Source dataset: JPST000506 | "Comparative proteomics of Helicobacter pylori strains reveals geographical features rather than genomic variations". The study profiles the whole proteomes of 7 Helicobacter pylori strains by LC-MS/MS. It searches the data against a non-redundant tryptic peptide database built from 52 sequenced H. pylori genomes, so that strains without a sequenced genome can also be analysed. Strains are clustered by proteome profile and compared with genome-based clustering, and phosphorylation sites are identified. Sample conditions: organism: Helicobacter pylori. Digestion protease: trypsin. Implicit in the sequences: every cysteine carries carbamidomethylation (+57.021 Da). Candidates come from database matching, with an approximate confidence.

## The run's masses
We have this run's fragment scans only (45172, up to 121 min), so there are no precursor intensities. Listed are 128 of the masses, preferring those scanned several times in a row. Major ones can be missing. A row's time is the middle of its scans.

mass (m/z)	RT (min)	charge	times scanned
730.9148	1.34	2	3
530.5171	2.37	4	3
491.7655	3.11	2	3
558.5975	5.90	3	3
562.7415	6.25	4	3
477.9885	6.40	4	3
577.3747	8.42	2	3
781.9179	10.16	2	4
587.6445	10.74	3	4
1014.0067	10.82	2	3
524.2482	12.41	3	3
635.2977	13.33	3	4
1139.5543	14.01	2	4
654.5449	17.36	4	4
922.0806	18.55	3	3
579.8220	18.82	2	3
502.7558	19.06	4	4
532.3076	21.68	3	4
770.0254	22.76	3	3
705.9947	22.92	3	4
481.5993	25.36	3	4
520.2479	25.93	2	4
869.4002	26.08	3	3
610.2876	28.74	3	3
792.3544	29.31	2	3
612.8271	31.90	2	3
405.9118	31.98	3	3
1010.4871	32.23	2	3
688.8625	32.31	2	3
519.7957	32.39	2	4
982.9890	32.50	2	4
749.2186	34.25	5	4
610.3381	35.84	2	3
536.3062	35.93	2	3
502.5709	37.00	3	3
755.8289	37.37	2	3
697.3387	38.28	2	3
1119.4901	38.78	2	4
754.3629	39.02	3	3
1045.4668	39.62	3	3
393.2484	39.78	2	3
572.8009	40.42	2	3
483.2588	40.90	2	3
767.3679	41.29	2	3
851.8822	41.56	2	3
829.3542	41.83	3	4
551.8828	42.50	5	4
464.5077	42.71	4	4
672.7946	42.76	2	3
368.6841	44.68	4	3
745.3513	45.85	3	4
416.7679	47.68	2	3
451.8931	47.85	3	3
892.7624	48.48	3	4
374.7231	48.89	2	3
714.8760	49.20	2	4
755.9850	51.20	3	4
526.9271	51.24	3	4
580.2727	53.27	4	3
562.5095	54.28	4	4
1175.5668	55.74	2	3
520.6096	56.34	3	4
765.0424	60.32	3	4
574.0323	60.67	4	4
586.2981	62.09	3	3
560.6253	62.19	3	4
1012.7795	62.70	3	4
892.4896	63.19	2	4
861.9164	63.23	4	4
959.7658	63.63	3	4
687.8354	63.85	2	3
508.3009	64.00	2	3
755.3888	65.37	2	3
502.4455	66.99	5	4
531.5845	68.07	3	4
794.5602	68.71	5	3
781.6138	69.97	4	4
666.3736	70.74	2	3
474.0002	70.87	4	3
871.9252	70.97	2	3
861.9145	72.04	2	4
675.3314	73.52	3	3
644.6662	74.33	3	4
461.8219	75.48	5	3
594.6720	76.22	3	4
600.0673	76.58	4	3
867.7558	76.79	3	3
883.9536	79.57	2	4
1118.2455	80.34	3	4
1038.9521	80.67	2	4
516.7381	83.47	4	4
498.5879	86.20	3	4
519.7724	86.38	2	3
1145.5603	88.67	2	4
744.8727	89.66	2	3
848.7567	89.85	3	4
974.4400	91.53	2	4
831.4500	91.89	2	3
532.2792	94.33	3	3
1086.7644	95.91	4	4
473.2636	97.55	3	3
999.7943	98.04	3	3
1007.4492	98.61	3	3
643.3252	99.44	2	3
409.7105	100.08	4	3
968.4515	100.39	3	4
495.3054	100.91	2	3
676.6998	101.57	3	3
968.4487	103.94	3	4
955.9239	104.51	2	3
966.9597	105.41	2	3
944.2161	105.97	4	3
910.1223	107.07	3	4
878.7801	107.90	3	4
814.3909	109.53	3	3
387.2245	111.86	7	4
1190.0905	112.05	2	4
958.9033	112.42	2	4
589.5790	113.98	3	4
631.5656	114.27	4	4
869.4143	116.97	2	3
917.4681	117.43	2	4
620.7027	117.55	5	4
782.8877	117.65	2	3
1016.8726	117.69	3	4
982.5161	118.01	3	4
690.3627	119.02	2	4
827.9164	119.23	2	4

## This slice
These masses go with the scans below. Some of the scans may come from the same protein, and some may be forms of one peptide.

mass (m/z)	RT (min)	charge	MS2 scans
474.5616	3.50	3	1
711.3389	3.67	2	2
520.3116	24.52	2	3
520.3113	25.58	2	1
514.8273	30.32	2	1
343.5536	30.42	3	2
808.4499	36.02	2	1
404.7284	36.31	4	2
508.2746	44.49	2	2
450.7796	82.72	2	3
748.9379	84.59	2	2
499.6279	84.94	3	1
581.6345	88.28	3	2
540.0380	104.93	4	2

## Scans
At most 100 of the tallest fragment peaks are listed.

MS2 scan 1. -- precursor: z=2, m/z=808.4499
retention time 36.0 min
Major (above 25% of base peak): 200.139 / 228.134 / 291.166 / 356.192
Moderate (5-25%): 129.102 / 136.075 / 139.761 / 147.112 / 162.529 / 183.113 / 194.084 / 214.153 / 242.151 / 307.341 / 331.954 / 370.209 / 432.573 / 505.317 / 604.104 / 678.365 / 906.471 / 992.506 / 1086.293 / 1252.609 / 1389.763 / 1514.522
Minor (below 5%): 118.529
Marked peaks: y1 (147.112), y3 (291.166), y6 (678.365), y8 (906.471), b2 (228.134), b3 (356.192), y1-H2O (129.102), a2 (200.139), internal IQ-CO (214.153), internal IQ (242.151), internal QIQ (370.209)
Assignment: NIQIQLLDHHISGK [90%]
Source protein: 3',5'-cyclic-nucleotide phosphodiesterase (HP_1042, O25683)

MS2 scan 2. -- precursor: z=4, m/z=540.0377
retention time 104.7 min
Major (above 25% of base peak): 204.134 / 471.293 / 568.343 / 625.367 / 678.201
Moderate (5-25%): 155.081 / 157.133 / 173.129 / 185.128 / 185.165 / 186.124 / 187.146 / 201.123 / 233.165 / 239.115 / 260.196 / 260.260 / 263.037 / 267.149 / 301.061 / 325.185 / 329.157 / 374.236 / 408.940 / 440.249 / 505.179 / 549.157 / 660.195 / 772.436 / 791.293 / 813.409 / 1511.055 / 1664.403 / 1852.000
Marked peaks: y2 (204.134), y4 (374.236), y5 (471.293), y6 (568.343), y7 (625.367), y8 (772.436), y2-H2O (186.124), internal GP (155.081), internal SL-CO (173.129), internal SL (201.123), internal PGLG (325.185)
Assignment: KRQESLDHMLFFGPPGLGK [90%]
Source protein: Holliday junction branch migration complex subunit RuvB (ruvB, O25699)

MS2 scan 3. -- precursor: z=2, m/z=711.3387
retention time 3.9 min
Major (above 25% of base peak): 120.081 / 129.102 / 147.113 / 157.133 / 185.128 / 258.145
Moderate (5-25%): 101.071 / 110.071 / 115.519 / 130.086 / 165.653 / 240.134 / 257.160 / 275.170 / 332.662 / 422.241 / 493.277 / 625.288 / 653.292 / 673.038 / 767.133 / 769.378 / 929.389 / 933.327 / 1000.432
Marked peaks: y1 (147.113), y2 (275.170), y3 (422.241), y4 (493.277), y6 (769.378), b2 (185.128), b6 (653.292), b8 (929.389), b9 (1000.432), y1-H2O (129.102), y1-NH3 (130.086), y2-H2O (257.160), y2-NH3 (258.145), a2 (157.133), immonium Q (101.071), immonium H (110.071), immonium F (120.081)
Assignment: ALEDSHFEAFQK [99%]
Source protein: Transcription termination/antitermination protein NusA (nusA, P55977)

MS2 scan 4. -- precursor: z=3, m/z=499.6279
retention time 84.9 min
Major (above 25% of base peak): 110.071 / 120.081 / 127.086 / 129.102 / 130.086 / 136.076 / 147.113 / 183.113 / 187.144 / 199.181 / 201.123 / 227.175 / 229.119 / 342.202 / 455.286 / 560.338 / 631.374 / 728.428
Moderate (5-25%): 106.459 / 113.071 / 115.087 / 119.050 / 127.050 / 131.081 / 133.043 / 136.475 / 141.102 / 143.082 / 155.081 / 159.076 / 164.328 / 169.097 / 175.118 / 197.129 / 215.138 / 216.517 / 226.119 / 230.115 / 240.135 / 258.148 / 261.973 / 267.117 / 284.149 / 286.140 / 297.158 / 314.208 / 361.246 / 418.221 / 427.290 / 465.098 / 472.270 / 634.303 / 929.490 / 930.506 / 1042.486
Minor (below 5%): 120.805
Marked peaks: y1 (147.113), y3 (361.246), y5 (560.338), y6 (631.374), y7 (728.428), y10 (929.490), b2 (229.119), b3 (342.202), b4 (455.286), y1-H2O (129.102), y1-NH3 (130.086), y4-NH3 (472.270), a2 (201.123), a3 (314.208), a4 (427.290), internal GPA (226.119), internal PAA (240.135), internal GPAA (297.158)
Assignment: LDIIIGSGPAAQTIK [99%]
Source protein: Holliday junction branch migration complex subunit RuvB (ruvB, O25699)

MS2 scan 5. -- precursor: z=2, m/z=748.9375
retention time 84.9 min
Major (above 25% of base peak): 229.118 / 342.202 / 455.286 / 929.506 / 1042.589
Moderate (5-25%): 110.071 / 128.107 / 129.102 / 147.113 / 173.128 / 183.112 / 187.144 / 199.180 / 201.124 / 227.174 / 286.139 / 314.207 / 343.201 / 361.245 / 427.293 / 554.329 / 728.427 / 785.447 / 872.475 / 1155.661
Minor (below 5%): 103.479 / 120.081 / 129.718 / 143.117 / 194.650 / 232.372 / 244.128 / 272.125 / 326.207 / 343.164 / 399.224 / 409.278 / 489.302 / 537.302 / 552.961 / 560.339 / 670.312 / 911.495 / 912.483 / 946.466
Same neutral mass as scan 4, in a different charge state and at about the same time. Recurring here: that scan's b2, b3, b4, y1, y3, y5, y7 and y10.
Marked peaks: y1 (147.113), y3 (361.245), y4 (489.302), y5 (560.339), y7 (728.427), y8 (785.447), y9 (872.475), y10 (929.506), y11 (1042.589), y12 (1155.661), b2 (229.118), b3 (342.202), b4 (455.286), y1-H2O (129.102), y10-H2O (911.495), y10-NH3 (912.483), a2 (201.124), a3 (314.207), a4 (427.293), internal II-CO (199.180), internal II (227.174)
Assignment: LDIIIGSGPAAQTIK [99%]
Source protein: Holliday junction branch migration complex subunit RuvB (ruvB, O25699)

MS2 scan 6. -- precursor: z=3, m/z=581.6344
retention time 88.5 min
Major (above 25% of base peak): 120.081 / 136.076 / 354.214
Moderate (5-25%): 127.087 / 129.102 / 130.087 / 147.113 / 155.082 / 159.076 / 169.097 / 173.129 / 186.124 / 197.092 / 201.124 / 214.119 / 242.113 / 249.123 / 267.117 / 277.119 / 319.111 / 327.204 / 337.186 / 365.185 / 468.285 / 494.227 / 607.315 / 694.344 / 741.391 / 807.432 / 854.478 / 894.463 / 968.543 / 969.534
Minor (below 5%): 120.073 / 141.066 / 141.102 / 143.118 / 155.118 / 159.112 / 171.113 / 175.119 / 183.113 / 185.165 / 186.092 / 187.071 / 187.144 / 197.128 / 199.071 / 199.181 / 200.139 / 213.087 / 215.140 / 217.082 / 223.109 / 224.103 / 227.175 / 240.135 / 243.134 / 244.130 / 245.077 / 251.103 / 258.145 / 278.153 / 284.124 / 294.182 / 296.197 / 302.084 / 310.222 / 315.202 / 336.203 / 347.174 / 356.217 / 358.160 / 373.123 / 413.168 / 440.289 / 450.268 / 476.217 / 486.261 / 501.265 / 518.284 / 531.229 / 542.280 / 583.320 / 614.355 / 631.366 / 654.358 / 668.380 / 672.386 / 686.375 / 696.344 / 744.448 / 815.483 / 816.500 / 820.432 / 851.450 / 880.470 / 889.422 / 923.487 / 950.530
Marked peaks: y1 (147.113), y2 (278.153), y3 (365.185), y4 (494.227), y5 (607.315), y6 (694.344), y7 (807.432), y8 (894.463), b4 (486.261), b6 (686.375), y1-H2O (129.102), y1-NH3 (130.087), y3-H2O (347.174), y4-H2O (476.217), immonium Y (136.076)
Assignment: IKDELSYSLSLESMK [99%]
Source protein: Transcription termination/antitermination protein NusA (nusA, P55977)

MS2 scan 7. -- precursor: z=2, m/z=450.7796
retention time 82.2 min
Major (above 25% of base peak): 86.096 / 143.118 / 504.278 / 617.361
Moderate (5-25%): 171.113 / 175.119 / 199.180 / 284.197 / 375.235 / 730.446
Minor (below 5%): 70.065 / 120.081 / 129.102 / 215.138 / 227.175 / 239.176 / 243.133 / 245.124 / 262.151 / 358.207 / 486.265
Marked peaks: y1 (175.119), y2 (262.151), y3 (375.235), y4 (504.278), y5 (617.361), y6 (730.446), b2 (171.113), b3 (284.197), y2-NH3 (245.124), y3-NH3 (358.207), y4-H2O (486.265), a2 (143.118), internal LL-CO (199.180), internal LE-CO (215.138), internal LL (227.175), internal LE (243.133), immonium L/I (86.096)
Assignment: GLLLELSR [99%]
Source protein: Transcription termination/antitermination protein NusA (nusA, P55977)

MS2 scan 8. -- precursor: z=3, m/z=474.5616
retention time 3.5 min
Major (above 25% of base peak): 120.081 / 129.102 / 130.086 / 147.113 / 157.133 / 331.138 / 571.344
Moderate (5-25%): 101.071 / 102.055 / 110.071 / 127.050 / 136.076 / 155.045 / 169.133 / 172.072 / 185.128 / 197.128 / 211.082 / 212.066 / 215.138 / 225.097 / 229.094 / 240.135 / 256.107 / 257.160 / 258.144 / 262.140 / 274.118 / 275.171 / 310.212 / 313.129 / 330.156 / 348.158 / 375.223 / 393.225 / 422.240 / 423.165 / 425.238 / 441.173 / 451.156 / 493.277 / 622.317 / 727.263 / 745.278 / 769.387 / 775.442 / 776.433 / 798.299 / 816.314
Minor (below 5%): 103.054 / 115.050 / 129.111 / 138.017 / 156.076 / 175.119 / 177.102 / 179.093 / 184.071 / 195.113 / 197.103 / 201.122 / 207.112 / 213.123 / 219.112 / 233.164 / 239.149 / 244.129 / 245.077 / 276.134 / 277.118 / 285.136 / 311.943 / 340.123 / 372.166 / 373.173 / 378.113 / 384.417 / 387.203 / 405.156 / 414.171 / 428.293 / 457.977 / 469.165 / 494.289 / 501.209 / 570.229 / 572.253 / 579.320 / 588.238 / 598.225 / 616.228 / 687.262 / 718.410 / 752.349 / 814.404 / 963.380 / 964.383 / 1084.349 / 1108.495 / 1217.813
Same neutral mass as scan 3, in a different charge state and at about the same time. Recurring here: scan 3's b2, y1, y2, y3, y4 and y6.
Marked peaks: y1 (147.113), y2 (275.171), y3 (422.240), y4 (493.277), y5 (622.317), y6 (769.387), y9 (1108.495), b2 (185.128), y1-H2O (129.102), y1-NH3 (130.086), y2-H2O (257.160), y2-NH3 (258.144), a2 (157.133), internal DSH (340.123), internal SHF (372.166), internal EDSH (469.165), internal SHFE (501.209), immonium Q (101.071), immonium E (102.055), immonium H (110.071), immonium F (120.081)
Assignment: ALEDSHFEAFQK [99%]
Source protein: Transcription termination/antitermination protein NusA (nusA, P55977)

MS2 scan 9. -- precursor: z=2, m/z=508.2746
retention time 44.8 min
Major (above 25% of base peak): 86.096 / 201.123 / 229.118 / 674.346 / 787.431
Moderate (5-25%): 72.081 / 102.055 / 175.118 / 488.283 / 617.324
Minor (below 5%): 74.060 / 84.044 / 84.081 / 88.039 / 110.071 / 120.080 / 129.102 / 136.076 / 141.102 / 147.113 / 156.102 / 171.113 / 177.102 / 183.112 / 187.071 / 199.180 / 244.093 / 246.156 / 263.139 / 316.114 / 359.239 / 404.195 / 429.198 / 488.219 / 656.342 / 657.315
Marked peaks: y1 (175.118), y2 (246.156), y3 (359.239), y4 (488.283), y5 (617.324), y6 (674.346), y7 (787.431), b2 (229.118), y6-H2O (656.342), a1 (88.039), a2 (201.123), internal IG (171.113), internal GE (187.071), internal GEE (316.114), internal IGEE (429.198), immonium E-H2O (84.044), immonium L/I (86.096), immonium E (102.055)
Assignment: DIIGEELAR [99%]
Source protein: ATP synthase subunit a (atpB, P56085)

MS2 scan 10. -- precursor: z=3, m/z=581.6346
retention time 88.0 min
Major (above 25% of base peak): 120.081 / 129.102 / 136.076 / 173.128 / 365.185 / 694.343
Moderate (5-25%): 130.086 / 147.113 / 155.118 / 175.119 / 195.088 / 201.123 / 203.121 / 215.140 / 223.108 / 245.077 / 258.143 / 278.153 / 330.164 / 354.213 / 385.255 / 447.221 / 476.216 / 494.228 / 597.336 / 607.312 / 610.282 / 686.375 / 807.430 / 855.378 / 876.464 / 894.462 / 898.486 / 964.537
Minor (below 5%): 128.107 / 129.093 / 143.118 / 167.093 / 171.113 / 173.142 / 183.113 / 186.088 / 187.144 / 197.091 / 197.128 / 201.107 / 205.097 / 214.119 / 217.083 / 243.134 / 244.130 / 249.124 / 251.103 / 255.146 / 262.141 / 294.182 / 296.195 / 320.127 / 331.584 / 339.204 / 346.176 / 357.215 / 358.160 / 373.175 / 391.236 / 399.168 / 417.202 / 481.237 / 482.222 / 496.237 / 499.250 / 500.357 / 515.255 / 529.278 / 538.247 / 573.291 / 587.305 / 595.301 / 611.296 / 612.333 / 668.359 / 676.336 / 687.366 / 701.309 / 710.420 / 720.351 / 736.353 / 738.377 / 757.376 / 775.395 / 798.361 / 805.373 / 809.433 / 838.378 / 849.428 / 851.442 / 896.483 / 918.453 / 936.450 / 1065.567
The same precursor as scan 6. The peaks in common include that scan's y1, y2, y3, y4, y5, y6, y7 and y8.
Marked peaks: y1 (147.113), y2 (278.153), y3 (365.185), y4 (494.228), y5 (607.312), y6 (694.343), y7 (807.430), y8 (894.462), b3 (357.215), b6 (686.375), b7 (849.428), y1-H2O (129.102), y1-NH3 (130.086), y4-H2O (476.216), y6-H2O (676.336), b3-H2O (339.204), b6-H2O (668.359), b8-H2O (918.453), internal LS-CO (173.128), internal LS-H2O (183.113), internal LS (201.123), internal EL-CO (215.140), internal ES (217.083), internal SY-CO (223.108), internal EL (243.134), internal KD (244.130), internal DE (245.077), internal SY (251.103), internal ELS (330.164), internal DEL (358.160), internal KDE (373.175), immonium Y (136.076)
Assignment: IKDELSYSLSLESMK [99%]
Source protein: Transcription termination/antitermination protein NusA (nusA, P55977)

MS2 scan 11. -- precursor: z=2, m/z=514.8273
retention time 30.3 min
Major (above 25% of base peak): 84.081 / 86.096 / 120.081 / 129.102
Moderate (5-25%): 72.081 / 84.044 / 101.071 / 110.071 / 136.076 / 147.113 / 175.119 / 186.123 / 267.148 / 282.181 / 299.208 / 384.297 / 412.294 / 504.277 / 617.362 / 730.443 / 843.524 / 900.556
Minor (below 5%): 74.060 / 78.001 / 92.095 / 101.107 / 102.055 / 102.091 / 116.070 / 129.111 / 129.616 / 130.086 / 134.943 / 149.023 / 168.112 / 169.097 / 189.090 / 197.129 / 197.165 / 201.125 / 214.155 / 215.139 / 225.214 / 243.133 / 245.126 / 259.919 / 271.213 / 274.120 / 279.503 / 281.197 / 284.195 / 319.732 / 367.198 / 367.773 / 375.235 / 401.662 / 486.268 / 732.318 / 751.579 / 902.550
Relative to scan 7, the neutral mass is about 128.10 Da heavier. Shared peaks include scan 7's y1, y3, y4, y5 and y6. Moved by the same mass: scan 7's b2 to 299.208 (b3 here), b3 to 412.294 (b4 here).
Marked peaks: y1 (175.119), y3 (375.235), y4 (504.277), y5 (617.362), y6 (730.443), y7 (843.524), y8 (900.556), b2 (186.123), b3 (299.208), b4 (412.294), y2-NH3 (245.126), y4-H2O (486.268), b2-H2O (168.112), b2-NH3 (169.097), b3-H2O (281.197), b3-NH3 (282.181), a1 (101.107), a3 (271.213), a4 (384.297), internal GLL (284.195), immonium E-H2O (84.044), immonium K-NH3 (84.081), immonium L/I (86.096), immonium E (102.055)
Assignment: KGLLLELSR [99%]
Source protein: Transcription termination/antitermination protein NusA (nusA, P55977)

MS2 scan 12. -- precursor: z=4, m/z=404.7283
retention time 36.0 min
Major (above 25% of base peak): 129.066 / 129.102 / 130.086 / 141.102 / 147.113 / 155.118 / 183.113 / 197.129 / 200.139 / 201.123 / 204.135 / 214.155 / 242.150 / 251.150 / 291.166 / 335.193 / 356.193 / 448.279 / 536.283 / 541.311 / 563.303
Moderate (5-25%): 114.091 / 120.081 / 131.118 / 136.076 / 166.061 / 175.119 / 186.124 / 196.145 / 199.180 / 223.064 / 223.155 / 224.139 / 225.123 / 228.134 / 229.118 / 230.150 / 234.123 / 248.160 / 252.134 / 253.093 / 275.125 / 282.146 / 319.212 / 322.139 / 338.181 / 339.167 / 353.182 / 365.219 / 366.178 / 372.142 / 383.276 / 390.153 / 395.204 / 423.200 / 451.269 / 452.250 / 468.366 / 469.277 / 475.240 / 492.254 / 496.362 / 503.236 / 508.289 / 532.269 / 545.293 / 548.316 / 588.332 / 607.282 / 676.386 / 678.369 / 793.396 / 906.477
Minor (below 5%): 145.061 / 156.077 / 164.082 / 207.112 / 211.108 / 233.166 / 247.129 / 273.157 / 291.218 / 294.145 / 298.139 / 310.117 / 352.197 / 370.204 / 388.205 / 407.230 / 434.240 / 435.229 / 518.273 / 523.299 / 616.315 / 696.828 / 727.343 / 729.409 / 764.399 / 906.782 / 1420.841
The same neutral mass as scan 1, at another charge and at about the same time. The peaks in common include scan 1's b2, b3, y1, y3, y6 and y8.
Marked peaks: y1 (147.113), y2 (204.135), y3 (291.166), y5 (541.311), y6 (678.369), y7 (793.396), y8 (906.477), b2 (228.134), b3 (356.193), b4 (469.277), y1-H2O (129.102), y1-NH3 (130.086), y2-H2O (186.124), y3-H2O (273.157), y5-H2O (523.299), b2-NH3 (211.108), b3-H2O (338.181), b3-NH3 (339.167), b4-H2O (451.269), b4-NH3 (452.250), a2 (200.139), internal LDH (366.178), internal DHH (390.153), internal HISG (395.204), internal HHIS (475.240), internal LDHH (503.236)
Assignment: NIQIQLLDHHISGK [99%]
Source protein: 3',5'-cyclic-nucleotide phosphodiesterase (HP_1042, O25683)

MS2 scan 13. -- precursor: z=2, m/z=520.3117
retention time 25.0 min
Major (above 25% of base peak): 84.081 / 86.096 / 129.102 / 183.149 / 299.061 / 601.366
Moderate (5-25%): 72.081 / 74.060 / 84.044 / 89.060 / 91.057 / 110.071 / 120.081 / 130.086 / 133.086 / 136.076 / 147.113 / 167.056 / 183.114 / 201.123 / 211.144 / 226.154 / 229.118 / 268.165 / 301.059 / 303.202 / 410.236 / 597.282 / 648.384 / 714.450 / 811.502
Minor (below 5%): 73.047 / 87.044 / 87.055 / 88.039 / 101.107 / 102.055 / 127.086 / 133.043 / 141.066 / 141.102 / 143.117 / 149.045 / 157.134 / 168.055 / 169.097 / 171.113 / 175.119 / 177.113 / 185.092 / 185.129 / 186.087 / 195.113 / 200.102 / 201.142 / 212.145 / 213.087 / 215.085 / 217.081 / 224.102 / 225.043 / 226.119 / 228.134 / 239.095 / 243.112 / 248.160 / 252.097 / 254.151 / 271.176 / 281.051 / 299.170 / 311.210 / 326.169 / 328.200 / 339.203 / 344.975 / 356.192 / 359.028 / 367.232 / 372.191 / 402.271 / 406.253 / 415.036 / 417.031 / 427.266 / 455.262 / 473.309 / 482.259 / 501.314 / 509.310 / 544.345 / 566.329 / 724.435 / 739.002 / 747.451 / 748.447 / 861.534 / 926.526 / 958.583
Marked peaks: y1 (147.113), y3 (303.202), y4 (402.271), y5 (473.309), y6 (544.345), y7 (601.366), y8 (714.450), y9 (811.502), y9 2+ (406.253), y10 (926.526), b2 (229.118), b3 (326.169), y1-H2O (129.102), y1-NH3 (130.086), a2 (201.123), internal IG-CO (143.117), internal IG (171.113), internal PI-CO (183.149), internal DP-CO (185.092), internal GAA (200.102), internal PI (211.144), internal DP (213.087), internal AVG (228.134), internal PIG (268.165), internal GAAV (299.170), internal PIGA (339.203), internal PIGAA (410.236), internal PIGAAV (509.310), immonium V (72.081), immonium K-NH3 (84.081), immonium L/I (86.096), immonium D (88.039), immonium K (101.107)
Assignment: IDPIGAAVGVK [99%]
Source protein: Transcription termination/antitermination protein NusA (nusA, P55977)

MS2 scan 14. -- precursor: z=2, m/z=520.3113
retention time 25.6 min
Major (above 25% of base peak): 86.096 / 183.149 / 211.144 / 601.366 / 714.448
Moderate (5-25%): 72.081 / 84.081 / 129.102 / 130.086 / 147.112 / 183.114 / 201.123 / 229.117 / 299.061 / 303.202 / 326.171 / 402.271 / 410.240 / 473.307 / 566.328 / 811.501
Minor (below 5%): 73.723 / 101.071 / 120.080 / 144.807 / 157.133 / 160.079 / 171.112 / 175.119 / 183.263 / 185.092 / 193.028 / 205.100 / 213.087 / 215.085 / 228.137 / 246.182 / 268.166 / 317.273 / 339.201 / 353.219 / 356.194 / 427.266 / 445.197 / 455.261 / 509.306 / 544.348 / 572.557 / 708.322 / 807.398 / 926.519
Same precursor as scan 13. Shared peaks include scan 13's y1, y3, y4, y5, y6, y7, y8 and y9.
Marked peaks: y1 (147.112), y2 (246.182), y3 (303.202), y4 (402.271), y5 (473.307), y6 (544.348), y7 (601.366), y8 (714.448), y9 (811.501), b2 (229.117), b3 (326.171), y1-H2O (129.102), y1-NH3 (130.086), a2 (201.123), internal IG (171.112), internal PI-CO (183.149), internal DP-CO (185.092), internal PI (211.144), internal DP (213.087), internal PIG (268.166), internal PIGA (339.201), internal PIGAA (410.240), internal PIGAAV (509.306), immonium V (72.081), immonium K-NH3 (84.081), immonium L/I (86.096)
Assignment: IDPIGAAVGVK [99%]
Source protein: Transcription termination/antitermination protein NusA (nusA, P55977)

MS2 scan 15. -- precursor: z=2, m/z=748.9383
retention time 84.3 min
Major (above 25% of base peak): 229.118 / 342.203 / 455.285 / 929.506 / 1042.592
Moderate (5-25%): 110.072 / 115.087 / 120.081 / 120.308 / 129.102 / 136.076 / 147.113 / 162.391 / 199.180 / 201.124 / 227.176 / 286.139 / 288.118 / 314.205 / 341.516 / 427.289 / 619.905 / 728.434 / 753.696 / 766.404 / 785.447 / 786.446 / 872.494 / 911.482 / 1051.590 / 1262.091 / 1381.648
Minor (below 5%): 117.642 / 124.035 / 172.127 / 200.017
The same neutral mass as scan 4, in a different charge state. The peaks in common include scan 4's b2, b3, b4, y1, y7 and y10.
Marked peaks: y1 (147.113), y7 (728.434), y8 (785.447), y9 (872.494), y10 (929.506), y11 (1042.592), b2 (229.118), b3 (342.203), b4 (455.285), y1-H2O (129.102), y10-H2O (911.482), a2 (201.124), a3 (314.205), a4 (427.289), internal II-CO (199.180), internal II (227.176)
Assignment: LDIIIGSGPAAQTIK [99%]
Source protein: Holliday junction branch migration complex subunit RuvB (ruvB, O25699)

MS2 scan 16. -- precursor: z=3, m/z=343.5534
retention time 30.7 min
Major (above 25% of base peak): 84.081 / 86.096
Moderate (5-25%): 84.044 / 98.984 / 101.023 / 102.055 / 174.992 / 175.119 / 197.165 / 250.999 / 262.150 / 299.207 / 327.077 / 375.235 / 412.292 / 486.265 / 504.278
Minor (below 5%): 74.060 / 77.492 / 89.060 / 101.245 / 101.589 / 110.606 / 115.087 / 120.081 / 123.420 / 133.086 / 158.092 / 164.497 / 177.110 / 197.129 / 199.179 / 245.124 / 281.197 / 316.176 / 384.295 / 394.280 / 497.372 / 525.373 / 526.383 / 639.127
Same neutral mass as scan 11, in a different charge state and at about the same time. Recurring here: that scan's b3, b4, y1, y3 and y4.
Marked peaks: y1 (175.119), y2 (262.150), y3 (375.235), y4 (504.278), b3 (299.207), b4 (412.292), b5 (525.373), y1-NH3 (158.092), y2-NH3 (245.124), y4-H2O (486.265), b3-H2O (281.197), b4-H2O (394.280), a4 (384.295), immonium E-H2O (84.044), immonium K-NH3 (84.081), immonium L/I (86.096), immonium E (102.055)
Assignment: KGLLLELSR [99%]
Source protein: Transcription termination/antitermination protein NusA (nusA, P55977)

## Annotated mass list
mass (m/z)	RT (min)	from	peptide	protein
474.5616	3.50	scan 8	ALEDSHFEAFQK	nusA
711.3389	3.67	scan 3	ALEDSHFEAFQK	nusA
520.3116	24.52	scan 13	IDPIGAAVGVK	nusA
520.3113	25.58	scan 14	IDPIGAAVGVK	nusA
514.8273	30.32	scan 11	KGLLLELSR	nusA
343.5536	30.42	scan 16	KGLLLELSR	nusA
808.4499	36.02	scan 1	NIQIQLLDHHISGK	HP_1042
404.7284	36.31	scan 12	NIQIQLLDHHISGK	HP_1042
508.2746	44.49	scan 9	DIIGEELAR	atpB
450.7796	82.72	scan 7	GLLLELSR	nusA
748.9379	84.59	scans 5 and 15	LDIIIGSGPAAQTIK	ruvB
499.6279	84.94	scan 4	LDIIIGSGPAAQTIK	ruvB
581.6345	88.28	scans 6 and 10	IKDELSYSLSLESMK	nusA
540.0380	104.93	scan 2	KRQESLDHMLFFGPPGLGK	ruvB

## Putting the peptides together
- Scans 2, 4, 5 and 15: 2 peptides of Holliday junction branch migration complex subunit RuvB (ruvB, O25699). These scans cover residues 48-66 and 133-147 of its 336 residues.
- Scans 3, 6, 7, 8, 10, 11, 13, 14 and 16: 5 peptides of Transcription termination/antitermination protein NusA (nusA, P55977). These scans cover residues 91-105, 123-134, 194-202 and 248-258 of its 395 residues.